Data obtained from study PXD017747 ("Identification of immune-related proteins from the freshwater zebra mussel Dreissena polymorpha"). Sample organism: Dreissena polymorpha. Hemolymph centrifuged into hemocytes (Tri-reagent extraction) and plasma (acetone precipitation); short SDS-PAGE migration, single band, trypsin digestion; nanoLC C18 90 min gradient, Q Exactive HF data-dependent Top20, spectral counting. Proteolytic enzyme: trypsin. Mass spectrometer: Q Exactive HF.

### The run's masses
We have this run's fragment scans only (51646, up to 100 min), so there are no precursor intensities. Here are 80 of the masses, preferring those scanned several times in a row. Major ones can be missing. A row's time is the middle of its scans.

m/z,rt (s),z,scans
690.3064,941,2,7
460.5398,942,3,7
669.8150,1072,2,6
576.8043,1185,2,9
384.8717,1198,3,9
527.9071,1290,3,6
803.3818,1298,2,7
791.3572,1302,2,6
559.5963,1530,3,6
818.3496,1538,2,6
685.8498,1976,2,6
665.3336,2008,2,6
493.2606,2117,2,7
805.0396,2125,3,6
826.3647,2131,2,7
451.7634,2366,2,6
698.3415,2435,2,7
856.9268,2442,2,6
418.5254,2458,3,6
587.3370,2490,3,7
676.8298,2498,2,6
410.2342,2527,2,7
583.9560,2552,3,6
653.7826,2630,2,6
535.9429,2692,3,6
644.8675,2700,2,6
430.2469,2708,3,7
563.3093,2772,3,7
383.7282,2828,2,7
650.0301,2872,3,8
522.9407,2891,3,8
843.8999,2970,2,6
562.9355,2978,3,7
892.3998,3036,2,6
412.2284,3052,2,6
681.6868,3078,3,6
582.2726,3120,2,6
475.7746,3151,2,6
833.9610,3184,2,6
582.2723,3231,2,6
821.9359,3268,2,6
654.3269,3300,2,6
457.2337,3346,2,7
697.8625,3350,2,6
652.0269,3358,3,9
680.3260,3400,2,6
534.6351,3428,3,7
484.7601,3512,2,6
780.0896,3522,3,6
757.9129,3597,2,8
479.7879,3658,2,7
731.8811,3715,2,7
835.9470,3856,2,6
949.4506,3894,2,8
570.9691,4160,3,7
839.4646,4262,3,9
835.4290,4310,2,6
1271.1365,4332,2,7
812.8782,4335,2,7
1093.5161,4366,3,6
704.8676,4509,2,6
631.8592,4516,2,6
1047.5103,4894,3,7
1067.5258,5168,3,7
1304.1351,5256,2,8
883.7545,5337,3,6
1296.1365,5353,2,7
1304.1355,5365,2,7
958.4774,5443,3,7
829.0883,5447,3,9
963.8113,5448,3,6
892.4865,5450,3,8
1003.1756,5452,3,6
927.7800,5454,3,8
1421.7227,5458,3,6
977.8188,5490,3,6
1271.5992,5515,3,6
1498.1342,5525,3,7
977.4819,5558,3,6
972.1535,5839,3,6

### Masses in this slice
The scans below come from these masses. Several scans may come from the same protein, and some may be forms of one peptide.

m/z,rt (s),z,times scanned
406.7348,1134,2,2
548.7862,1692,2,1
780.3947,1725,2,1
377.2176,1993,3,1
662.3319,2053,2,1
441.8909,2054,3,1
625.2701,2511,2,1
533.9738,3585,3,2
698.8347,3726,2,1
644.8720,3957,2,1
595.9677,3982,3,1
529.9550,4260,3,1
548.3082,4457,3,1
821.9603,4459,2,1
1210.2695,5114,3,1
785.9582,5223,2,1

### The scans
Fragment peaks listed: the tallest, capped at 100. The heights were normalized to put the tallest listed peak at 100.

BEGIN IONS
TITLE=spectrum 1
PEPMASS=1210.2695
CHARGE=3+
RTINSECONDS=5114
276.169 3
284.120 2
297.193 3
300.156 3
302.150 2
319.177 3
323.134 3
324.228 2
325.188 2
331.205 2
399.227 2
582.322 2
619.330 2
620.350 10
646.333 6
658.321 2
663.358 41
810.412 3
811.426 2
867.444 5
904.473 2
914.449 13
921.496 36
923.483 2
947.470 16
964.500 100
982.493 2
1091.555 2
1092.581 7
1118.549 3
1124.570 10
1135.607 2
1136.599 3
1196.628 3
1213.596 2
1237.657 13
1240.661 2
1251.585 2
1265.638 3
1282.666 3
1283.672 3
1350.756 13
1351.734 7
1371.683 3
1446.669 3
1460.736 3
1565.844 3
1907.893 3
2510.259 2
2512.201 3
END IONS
Candidate peptides:
- NGGENDQANMASVIKQLGFDWLIKENSTNLYR with an M+3 precursor (confidence 55%)
- something unlisted (confidence 45%)
Source protein: Caspase family p20 domain-containing protein (DPMN_012886, A0A9D4N4A6), if the peptide is right
Identified fragments: y10^2+ at 619.330; y7 at 867.444; b18^2+ at 914.449; y9 at 1124.570; y10 at 1237.657; b23^2+ at 1251.585; y11 at 1350.756; b25-NH3^2+ at 1371.683

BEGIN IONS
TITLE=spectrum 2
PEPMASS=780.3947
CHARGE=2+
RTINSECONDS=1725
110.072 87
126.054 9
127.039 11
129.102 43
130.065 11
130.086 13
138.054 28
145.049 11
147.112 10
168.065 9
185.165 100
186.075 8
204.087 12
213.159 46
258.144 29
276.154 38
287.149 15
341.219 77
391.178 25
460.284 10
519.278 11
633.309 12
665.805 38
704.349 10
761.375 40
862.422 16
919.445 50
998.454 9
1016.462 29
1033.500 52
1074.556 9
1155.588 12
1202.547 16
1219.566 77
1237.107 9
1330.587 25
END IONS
Candidate peptides:
- LVQWNGTGANKDEK (confidence 99%)
Source protein: Actin-modulator (DPMN_121119, A0A9D4GPX7)
Identified fragments: y1-H2O at 129.102; y1-NH3 at 130.086; y1 at 147.112; a2 at 185.165; b2 at 213.159; y2-H2O at 258.144; y2 at 276.154; b3 at 341.219; y3 at 391.178; y4 at 519.278; y12-NH3^2+ at 665.805; y6 at 704.349; y7 at 761.375; y8 at 862.422; y9 at 919.445; y10-NH3 at 1016.462; y11-NH3 at 1202.547; y11 at 1219.566; y12-NH3 at 1330.587

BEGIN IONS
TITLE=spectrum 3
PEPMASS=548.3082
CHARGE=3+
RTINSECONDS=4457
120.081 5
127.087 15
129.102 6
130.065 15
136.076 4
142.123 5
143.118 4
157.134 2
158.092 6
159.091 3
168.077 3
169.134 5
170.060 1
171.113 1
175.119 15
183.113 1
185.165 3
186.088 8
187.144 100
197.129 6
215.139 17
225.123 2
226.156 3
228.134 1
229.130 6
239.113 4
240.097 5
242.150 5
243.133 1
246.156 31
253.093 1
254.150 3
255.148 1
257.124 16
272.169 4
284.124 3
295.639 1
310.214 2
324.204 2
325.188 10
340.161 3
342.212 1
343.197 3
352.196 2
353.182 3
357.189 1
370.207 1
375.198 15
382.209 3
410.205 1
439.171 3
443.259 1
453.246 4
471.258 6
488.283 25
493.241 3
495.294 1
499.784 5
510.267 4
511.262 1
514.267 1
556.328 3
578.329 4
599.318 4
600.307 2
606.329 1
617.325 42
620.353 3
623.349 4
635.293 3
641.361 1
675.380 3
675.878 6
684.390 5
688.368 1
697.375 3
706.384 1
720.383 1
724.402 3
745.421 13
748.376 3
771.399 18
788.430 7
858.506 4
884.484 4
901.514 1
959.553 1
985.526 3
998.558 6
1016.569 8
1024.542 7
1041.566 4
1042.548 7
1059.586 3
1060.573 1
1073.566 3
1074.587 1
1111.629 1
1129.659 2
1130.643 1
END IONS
Candidate peptides:
- TIQGAIGTLK(cam)DIEAR (confidence 65%)
- TIQGAIGTLKD(cam)IEAR (confidence 5%)
- something unlisted (confidence 30%)
The doubt is over which residue is modified.
Source protein: Uncharacterized protein (DPMN_096592, A0A9D4R4L8), if the peptide is right
Identified fragments for the first candidate: internal IG-CO at 143.118; y1-NH3 at 158.092; internal IG at 171.113; y1 at 175.119; internal QG at 186.088; a2 at 187.144; b2-H2O at 197.129; b2 at 215.139; internal IE-H2O at 225.123; y2-NH3 at 229.130; internal IQ at 242.150; internal IE at 243.133; y2 at 246.156; internal QGA at 257.124; b3-H2O at 325.188; b3 at 343.197; y3-H2O at 357.189; internal IQGA at 370.207; y3 at 375.198; b4-H2O at 382.209; a5 at 443.259; b5-H2O at 453.246; b5 at 471.258; y4 at 488.283; b11^2+ at 578.329; b7-H2O at 623.349; b7 at 641.361; y13-NH3^2+ at 706.384; b8-H2O at 724.402; y6-NH3 at 771.399; y6 at 788.430; y7-NH3 at 884.484; y7 at 901.514; y8-NH3 at 985.526; y9-H2O at 1041.566; y9-NH3 at 1042.548; y9 at 1059.586

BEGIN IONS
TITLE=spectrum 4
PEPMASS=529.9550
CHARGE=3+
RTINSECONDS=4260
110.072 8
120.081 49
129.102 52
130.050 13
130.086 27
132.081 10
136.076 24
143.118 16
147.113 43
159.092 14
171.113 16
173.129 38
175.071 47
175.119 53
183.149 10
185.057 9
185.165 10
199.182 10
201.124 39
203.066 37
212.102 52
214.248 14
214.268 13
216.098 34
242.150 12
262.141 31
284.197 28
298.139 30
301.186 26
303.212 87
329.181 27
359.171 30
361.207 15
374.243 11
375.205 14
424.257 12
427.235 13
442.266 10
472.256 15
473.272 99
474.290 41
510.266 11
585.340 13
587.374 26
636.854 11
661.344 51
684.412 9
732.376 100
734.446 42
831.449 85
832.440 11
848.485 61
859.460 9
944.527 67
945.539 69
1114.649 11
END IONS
Candidate peptides:
- DSLSAGILVAGWDKR (confidence 99%)
Source protein: Proteasome subunit beta (DPMN_124195, A0A9D4GT30)
Identified fragments: W immonium at 159.092; a2 at 175.071; y1 at 175.119; b2-H2O at 185.057; b2 at 203.066; internal SAG at 216.098; internal AGI at 242.150; internal GIL at 284.197; b3-H2O at 298.139; y2 at 303.212; internal LSAG at 329.181; y12^2+ at 636.854; y5 at 661.344; y6 at 732.376; y7 at 831.449; y8 at 944.527; y8 M+1 at 945.539; y10 at 1114.649

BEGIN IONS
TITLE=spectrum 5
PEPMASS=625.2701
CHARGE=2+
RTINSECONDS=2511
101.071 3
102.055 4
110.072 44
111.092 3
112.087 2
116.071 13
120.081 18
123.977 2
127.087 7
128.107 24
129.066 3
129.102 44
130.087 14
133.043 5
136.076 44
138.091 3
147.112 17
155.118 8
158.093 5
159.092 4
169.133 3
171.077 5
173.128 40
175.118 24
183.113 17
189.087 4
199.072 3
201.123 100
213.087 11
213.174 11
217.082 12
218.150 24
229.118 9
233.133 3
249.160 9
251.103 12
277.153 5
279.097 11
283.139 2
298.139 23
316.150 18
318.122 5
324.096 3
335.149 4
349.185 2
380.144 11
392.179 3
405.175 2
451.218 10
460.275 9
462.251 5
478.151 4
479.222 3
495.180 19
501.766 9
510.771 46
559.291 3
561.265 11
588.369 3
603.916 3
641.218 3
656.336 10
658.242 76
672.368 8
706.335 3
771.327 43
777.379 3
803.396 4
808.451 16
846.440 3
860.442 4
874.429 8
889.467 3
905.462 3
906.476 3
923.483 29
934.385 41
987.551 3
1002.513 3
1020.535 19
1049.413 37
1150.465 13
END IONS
Candidate peptides:
- VTDYIYC(cam)C(cam)R (confidence 99%)
Source protein: Proteasome subunit beta (DPMN_124195, A0A9D4GT30)
Identified fragments: R-NH3 immonium at 112.087; C(cam) immonium at 133.043; Y immonium at 136.076; y1-NH3 at 158.093; a2 at 173.128; y1 at 175.118; b2-H2O at 183.113; internal TD-CO at 189.087; internal TD-H2O at 199.072; b2 at 201.123; internal TD at 217.082; internal YI-CO at 249.160; internal DY-CO at 251.103; internal YI at 277.153; internal DY at 279.097; b3-H2O at 298.139; b3 at 316.150; y2-NH3 at 318.122; y2 at 335.149; internal TDY at 380.144; internal DYI at 392.179; y3-NH3 at 478.151; y3 at 495.180; y4-NH3 at 641.218; y4 at 658.242; y5 at 771.327; y6 at 934.385; y7 at 1049.413; y8 at 1150.465

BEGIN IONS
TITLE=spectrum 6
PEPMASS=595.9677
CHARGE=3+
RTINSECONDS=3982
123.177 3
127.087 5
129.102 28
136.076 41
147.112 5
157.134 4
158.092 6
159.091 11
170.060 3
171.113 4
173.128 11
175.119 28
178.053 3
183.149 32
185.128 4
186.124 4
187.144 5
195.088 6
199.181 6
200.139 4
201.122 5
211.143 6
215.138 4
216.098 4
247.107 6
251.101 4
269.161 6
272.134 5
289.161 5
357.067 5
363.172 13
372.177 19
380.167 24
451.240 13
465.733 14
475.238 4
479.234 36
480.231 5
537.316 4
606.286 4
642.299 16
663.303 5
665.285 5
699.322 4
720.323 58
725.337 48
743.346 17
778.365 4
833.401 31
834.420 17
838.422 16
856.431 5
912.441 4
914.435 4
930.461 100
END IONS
Candidate peptides:
- HGGQVYTIPLGGMWNR (confidence 99%)
Source protein: Proteasome subunit beta (DPMN_124195, A0A9D4GT30)
Identified fragments: Y immonium at 136.076; y1-NH3 at 158.092; W immonium at 159.091; internal LG at 171.113; y1 at 175.119; internal IP-CO at 183.149; internal TI-CO at 187.144; b2 at 195.088; internal IP at 211.143; internal TI at 215.138; y2-NH3 at 272.134; y2 at 289.161; b7-H2O^2+ at 363.172; b7^2+ at 372.177; b4 at 380.167; a5 at 451.240; y8^2+ at 465.733; y3 at 475.238; b5 at 479.234; y4 at 606.286; b6 at 642.299; y5 at 663.303; y6 at 720.323; b7-H2O at 725.337; b7 at 743.346; y7 at 833.401; b8-H2O at 838.422; b8 at 856.431; y8 at 930.461

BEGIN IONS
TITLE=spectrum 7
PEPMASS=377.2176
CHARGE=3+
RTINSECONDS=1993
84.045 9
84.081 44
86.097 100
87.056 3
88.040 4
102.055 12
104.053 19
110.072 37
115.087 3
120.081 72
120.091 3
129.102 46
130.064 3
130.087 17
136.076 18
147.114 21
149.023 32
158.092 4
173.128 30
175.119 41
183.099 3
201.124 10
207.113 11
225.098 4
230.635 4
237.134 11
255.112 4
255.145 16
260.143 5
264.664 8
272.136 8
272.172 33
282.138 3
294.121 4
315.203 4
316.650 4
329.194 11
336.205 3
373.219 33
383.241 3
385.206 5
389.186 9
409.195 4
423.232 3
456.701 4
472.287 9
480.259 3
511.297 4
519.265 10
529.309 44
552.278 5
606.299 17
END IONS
Candidate peptides:
- MKEVLGVTPR (confidence 98%)
Source protein: NAD-dependent epimerase/dehydratase domain-containing protein (DPMN_002050, A0A9D4MLH6)
Identified fragments: E-H2O immonium at 84.045; K-NH3 immonium at 84.081; L/I immonium at 86.097; E immonium at 102.055; M immonium at 104.053; y1-NH3 at 158.092; y1 at 175.119; y2-NH3 at 255.145; b2 at 260.143; y2 at 272.172; y3 at 373.219; b3 at 389.186; y4 at 472.287; y5-H2O at 511.297; y5 at 529.309

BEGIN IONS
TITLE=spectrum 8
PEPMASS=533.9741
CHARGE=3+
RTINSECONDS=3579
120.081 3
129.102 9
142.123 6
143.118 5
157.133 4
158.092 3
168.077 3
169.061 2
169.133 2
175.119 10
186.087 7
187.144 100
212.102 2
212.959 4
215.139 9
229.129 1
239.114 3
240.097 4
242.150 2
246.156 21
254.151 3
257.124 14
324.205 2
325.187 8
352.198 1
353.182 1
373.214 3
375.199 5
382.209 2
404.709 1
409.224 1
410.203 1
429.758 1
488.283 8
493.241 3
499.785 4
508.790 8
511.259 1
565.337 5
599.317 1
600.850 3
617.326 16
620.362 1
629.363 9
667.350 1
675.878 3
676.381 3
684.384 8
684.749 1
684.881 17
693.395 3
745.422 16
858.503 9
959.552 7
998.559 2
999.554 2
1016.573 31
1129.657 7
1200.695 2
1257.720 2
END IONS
Candidate peptides: unknown

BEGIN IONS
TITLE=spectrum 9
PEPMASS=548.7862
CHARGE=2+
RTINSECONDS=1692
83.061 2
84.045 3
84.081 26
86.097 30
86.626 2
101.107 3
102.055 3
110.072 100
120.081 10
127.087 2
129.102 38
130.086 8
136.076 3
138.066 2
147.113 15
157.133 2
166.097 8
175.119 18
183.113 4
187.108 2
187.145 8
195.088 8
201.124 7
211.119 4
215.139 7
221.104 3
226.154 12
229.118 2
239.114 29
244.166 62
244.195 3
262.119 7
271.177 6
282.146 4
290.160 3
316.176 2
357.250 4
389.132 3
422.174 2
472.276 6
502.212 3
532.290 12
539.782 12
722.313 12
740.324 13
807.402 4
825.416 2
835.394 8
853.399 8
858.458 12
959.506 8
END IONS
Candidate peptides:
- HTLTGDDLPK (confidence 99%)
Source protein: Proteasome subunit beta (DPMN_124195, A0A9D4GT30)
Identified fragments: K-NH3 immonium at 84.081; L/I immonium at 86.097; K immonium at 101.107; H immonium at 110.072; y1-H2O at 129.102; y1-NH3 at 130.086; y1 at 147.113; internal TL-CO at 187.145; internal DL-CO at 201.124; a2 at 211.119; internal TL at 215.139; b2-H2O at 221.104; y2-H2O at 226.154; internal DL at 229.118; b2 at 239.114; y2 at 244.166; y3 at 357.250; internal TGDD at 389.132; y4 at 472.276; p-H2O^2+ at 539.782; b7-H2O at 722.313; b7 at 740.324; a8 at 825.416; b8-H2O at 835.394; b8 at 853.399; y8 at 858.458; y9 at 959.506

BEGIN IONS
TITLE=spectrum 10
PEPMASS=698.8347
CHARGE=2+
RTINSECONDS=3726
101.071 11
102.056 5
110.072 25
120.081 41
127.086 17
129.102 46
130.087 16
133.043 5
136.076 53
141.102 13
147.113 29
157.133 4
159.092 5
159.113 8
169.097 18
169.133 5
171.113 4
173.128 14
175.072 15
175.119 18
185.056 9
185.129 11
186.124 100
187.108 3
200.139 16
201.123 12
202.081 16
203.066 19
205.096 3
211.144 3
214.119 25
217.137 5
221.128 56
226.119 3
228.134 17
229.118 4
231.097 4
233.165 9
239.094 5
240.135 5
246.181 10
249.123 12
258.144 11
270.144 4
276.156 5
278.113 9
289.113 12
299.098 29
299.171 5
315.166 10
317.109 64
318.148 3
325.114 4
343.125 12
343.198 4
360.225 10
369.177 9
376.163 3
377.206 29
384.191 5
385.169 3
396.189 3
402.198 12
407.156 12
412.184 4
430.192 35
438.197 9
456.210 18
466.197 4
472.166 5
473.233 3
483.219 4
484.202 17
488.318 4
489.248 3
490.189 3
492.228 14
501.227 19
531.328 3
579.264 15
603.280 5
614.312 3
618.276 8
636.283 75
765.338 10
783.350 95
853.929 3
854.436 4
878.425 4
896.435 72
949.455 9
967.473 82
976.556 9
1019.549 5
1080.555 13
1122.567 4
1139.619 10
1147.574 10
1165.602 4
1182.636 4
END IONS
Candidate peptides:
- DSNLALFGSDTEK (confidence 99%)
Source protein: Actin-modulator (DPMN_121119, A0A9D4GPX7)
Identified fragments: E immonium at 102.056; F immonium at 120.081; y1-H2O at 129.102; y1-NH3 at 130.087; y1 at 147.113; internal LA-CO at 157.133; a2 at 175.072; b2-H2O at 185.056; internal LA at 185.129; internal NL-CO at 200.139; internal SN at 202.081; b2 at 203.066; internal FG at 205.096; internal NL at 228.134; internal TE at 231.097; y2-H2O at 258.144; y2 at 276.156; a3 at 289.113; b3-H2O at 299.098; internal NLA at 299.171; internal SNL at 315.166; b3 at 317.109; y3 at 377.206; a4 at 402.198; internal FGSD at 407.156; b4-H2O at 412.184; b4 at 430.192; a5 at 473.233; b5-H2O at 483.219; b5-NH3 at 484.202; y4 at 492.228; b5 at 501.227; y5 at 579.264; b6 at 614.312; y6-H2O at 618.276; y6 at 636.283; y7-H2O at 765.338; y7 at 783.350; y8-H2O at 878.425; y8 at 896.435; y9-H2O at 949.455; y9 at 967.473; y10 at 1080.555

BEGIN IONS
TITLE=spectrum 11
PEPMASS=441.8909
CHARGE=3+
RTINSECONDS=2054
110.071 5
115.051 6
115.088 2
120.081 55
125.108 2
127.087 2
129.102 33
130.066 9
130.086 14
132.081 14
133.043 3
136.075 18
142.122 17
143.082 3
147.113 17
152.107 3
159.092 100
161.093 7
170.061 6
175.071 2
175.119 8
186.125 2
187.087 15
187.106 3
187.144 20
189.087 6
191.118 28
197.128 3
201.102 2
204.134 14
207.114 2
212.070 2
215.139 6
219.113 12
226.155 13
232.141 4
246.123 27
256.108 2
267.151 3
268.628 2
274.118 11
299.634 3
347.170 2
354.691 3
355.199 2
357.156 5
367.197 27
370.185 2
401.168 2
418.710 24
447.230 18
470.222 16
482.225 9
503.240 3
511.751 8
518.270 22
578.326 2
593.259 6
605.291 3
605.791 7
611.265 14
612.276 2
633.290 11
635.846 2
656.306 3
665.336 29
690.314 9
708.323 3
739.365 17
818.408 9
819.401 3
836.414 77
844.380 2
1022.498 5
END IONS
Candidate peptides:
- ITSWPKEDYGK (confidence 99%)
Source protein: Actin-modulator (DPMN_121119, A0A9D4GPX7)
Identified fragments: y1-H2O at 129.102; y1-NH3 at 130.086; Y immonium at 136.075; y1 at 147.113; W immonium at 159.092; internal TS-CO at 161.093; y2-H2O at 186.125; y2-NH3 at 187.106; a2 at 187.144; internal TS at 189.087; b2-H2O at 197.128; y2 at 204.134; b2 at 215.139; internal PK at 226.155; internal SW-CO at 246.123; internal SW-H2O at 256.108; internal SW at 274.118; internal PKE at 355.199; y3 at 367.197; y6^2+ at 370.185; y7^2+ at 418.710; internal PKED at 470.222; y4 at 482.225; y8-NH3^2+ at 503.240; y8^2+ at 511.751; y5-H2O at 593.259; y10^2+ at 605.791; y5 at 611.265; internal PKEDY at 633.290; internal PKEDYG at 690.314; y6 at 739.365; y7-H2O at 818.408; y7 at 836.414; y8 at 1022.498

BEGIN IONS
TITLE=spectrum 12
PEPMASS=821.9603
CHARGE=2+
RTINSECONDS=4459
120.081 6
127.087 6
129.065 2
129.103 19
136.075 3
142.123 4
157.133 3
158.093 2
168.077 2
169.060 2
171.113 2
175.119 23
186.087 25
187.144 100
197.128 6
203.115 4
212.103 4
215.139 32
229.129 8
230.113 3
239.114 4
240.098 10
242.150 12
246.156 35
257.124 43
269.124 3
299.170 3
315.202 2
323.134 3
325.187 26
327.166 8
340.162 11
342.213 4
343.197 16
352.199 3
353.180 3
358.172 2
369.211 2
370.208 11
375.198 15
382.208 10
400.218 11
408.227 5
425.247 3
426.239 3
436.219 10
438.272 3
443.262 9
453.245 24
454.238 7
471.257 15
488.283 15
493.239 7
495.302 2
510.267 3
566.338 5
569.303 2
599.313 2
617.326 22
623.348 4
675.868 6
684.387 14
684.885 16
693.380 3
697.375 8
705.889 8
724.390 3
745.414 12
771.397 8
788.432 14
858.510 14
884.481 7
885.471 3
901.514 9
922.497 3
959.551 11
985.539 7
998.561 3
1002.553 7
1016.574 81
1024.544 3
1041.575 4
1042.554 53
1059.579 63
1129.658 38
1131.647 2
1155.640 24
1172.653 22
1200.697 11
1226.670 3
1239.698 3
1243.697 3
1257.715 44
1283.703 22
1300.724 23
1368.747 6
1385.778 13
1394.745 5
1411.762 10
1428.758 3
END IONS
Candidate peptides:
- TIQGAIGTLK(cam)DIEAR (confidence 65%)
- TIQGAIGTLKD(cam)IEAR (confidence 5%)
- something unlisted (confidence 30%)
The doubt is over which residue is modified.
Source protein: Uncharacterized protein (DPMN_096592, A0A9D4R4L8), if the peptide is right
Identified fragments for the first candidate: internal GA at 129.065; y1-NH3 at 158.093; internal IG at 171.113; y1 at 175.119; internal QG at 186.087; a2 at 187.144; b2-H2O at 197.128; b2 at 215.139; y2-NH3 at 229.129; internal IQ at 242.150; y2 at 246.156; internal QGA at 257.124; internal IQG at 299.170; a3 at 315.202; b3-H2O at 325.187; b3 at 343.197; y3-NH3 at 358.172; internal IQGA at 370.208; y3 at 375.198; b4-H2O at 382.208; b4 at 400.218; a5 at 443.262; b5-H2O at 453.245; b5 at 471.257; y4 at 488.283; b7-H2O at 623.348; y13-H2O^2+ at 705.889; b8-H2O at 724.390; y6-NH3 at 771.397; y6 at 788.432; y7-NH3 at 884.481; y7 at 901.514; y8-NH3 at 985.539; y8 at 1002.553; y9-H2O at 1041.575; y9-NH3 at 1042.554; y9 at 1059.579; b11 at 1155.640; y10 at 1172.653; y11-NH3 at 1226.670; y11 at 1243.697; y12-NH3 at 1283.703; y12 at 1300.724; y13-NH3 at 1411.762

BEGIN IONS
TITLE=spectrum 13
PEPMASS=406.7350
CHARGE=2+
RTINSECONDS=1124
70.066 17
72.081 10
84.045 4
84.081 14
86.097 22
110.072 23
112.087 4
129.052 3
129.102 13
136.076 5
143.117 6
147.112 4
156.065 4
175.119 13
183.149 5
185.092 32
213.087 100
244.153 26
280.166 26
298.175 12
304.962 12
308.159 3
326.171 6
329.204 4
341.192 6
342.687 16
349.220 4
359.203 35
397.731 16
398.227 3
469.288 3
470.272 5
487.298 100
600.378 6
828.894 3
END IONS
Candidate peptides: unassigned

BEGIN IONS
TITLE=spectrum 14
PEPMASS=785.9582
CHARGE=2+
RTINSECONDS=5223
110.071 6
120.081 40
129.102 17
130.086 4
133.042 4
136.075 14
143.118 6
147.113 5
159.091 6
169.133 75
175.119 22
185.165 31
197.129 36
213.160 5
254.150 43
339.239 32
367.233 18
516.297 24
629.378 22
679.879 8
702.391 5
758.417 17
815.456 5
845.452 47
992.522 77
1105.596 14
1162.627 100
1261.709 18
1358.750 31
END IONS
Candidate peptides:
- VIPVGLFSELPMLR (confidence 99%)
Source protein: Uncharacterized protein (DPMN_118365, A0A9D4GMZ2)
Identified fragments: F immonium at 120.081; internal PV-CO at 169.133; y1 at 175.119; a2 at 185.165; internal PV at 197.129; b2 at 213.160; internal PVG at 254.150; internal IPVG at 367.233; y4 at 516.297; y5 at 629.378; y12^2+ at 679.879; y6 at 758.417; y7 at 845.452; y8 at 992.522; y9 at 1105.596; y10 at 1162.627; y11 at 1261.709; y12 at 1358.750

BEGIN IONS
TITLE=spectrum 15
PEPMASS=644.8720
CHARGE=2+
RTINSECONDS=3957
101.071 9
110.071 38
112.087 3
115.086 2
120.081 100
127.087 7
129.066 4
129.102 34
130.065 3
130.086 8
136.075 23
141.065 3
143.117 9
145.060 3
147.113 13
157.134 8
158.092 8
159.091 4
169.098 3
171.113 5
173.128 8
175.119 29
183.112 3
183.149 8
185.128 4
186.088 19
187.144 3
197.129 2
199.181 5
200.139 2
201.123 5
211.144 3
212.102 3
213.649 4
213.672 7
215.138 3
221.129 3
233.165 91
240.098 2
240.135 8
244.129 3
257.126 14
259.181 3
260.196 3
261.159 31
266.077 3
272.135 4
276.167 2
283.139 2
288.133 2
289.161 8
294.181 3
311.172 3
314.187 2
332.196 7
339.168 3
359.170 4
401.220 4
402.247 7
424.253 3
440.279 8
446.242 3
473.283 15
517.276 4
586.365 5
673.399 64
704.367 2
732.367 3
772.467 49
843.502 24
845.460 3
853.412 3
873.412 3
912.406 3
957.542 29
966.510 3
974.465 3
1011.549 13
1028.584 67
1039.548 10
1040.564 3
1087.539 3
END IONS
Candidate peptides:
- FIANAVSLAINR (confidence 99%)
Source protein: Proteasome subunit beta (DPMN_124195, A0A9D4GT30)
Identified fragments: R-NH3 immonium at 112.087; F immonium at 120.081; internal AV-CO at 143.117; internal IA-CO at 157.134; y1-NH3 at 158.092; internal AV at 171.113; internal SL-CO at 173.128; y1 at 175.119; internal SL-H2O at 183.112; internal IA at 185.128; internal AN at 186.088; internal SL at 201.123; a2 at 233.165; internal ANA at 257.126; b2 at 261.159; y2-NH3 at 272.135; y2 at 289.161; b3-H2O at 314.187; b3 at 332.196; y3 at 402.247; b4 at 446.242; y4 at 473.283; b5 at 517.276; y5 at 586.365; y6 at 673.399; y7 at 772.467; y8 at 843.502; y9 at 957.542; y10-NH3 at 1011.549; y10 at 1028.584

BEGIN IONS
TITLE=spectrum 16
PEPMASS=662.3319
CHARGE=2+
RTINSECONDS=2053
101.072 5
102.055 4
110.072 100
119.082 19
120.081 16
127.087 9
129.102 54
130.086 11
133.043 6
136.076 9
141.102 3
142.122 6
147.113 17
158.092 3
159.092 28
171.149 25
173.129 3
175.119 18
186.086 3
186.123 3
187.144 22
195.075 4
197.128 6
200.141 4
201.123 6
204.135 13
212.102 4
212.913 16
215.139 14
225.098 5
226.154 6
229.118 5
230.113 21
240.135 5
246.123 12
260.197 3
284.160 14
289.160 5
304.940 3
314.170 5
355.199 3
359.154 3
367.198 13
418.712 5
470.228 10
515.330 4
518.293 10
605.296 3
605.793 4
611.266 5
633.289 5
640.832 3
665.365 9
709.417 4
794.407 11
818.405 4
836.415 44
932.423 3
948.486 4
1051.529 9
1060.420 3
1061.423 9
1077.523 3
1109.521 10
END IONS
Same neutral mass as scan 11, in a different charge state and at about the same time. The peaks in common include scan 11's b2, y1, y2, y3, y5, y7, y7^2+ and y10^2+.
Candidate peptides:
- ITSWPKEDYGK (confidence 99%)
Source protein: Actin-modulator (DPMN_121119, A0A9D4GPX7)
Identified fragments: E immonium at 102.055; y1-H2O at 129.102; y1-NH3 at 130.086; Y immonium at 136.076; y1 at 147.113; W immonium at 159.092; y2-H2O at 186.123; a2 at 187.144; b2-H2O at 197.128; y2 at 204.135; b2 at 215.139; b3-H2O at 284.160; internal PKE at 355.199; y3 at 367.198; y7^2+ at 418.712; b8-H2O^2+ at 470.228; y10^2+ at 605.793; y5 at 611.266; internal PKEDY at 633.289; y7-H2O at 818.405; y7 at 836.415; y9 at 1109.521

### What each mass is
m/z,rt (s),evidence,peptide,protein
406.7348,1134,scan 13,unknown,-
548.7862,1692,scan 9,HTLTGDDLPK,Proteasome subunit beta (A0A9D4GT30)
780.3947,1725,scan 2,LVQWNGTGANKDEK,Actin-modulator (A0A9D4GPX7)
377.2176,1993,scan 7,MKEVLGVTPR,NAD-dependent epimerase/dehydratase domain-containing protein (A0A9D4MLH6)
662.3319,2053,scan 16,ITSWPKEDYGK,Actin-modulator (A0A9D4GPX7)
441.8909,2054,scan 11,ITSWPKEDYGK,Actin-modulator (A0A9D4GPX7)
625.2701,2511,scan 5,VTDYIYC(cam)C(cam)R,Proteasome subunit beta (A0A9D4GT30)
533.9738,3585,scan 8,unknown,-
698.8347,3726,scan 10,DSNLALFGSDTEK,Actin-modulator (A0A9D4GPX7)
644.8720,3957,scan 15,FIANAVSLAINR,Proteasome subunit beta (A0A9D4GT30)
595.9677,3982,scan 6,HGGQVYTIPLGGMWNR,Proteasome subunit beta (A0A9D4GT30)
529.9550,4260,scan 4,DSLSAGILVAGWDKR,Proteasome subunit beta (A0A9D4GT30)
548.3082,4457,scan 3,TIQGAIGTLK(cam)DIEAR (uncertain),"Uncharacterized protein (A0A9D4R4L8), if the peptide is right"
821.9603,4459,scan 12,TIQGAIGTLK(cam)DIEAR (uncertain),"Uncharacterized protein (A0A9D4R4L8), if the peptide is right"
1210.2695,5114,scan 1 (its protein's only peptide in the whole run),NGGENDQANMASVIKQLGFDWLIKENSTNLYR with an M+3 precursor (uncertain),"Caspase family p20 domain-containing protein (A0A9D4N4A6), if the peptide is right (rests on one peptide)"
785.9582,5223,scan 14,VIPVGLFSELPMLR,Uncharacterized protein (A0A9D4GMZ2)

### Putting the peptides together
- Scans 2, 10, 11 and 16: 3 peptides of Actin-modulator (DPMN_121119, A0A9D4GPX7). These scans cover residues 13-25, 57-67 and 203-216 of its 366 residues.
- Scans 4, 5, 6, 9 and 15: 5 peptides of Proteasome subunit beta (DPMN_124195, A0A9D4GT30). These scans cover residues 71-79, 126-156, 189-200 and 221-230 of its 235 residues.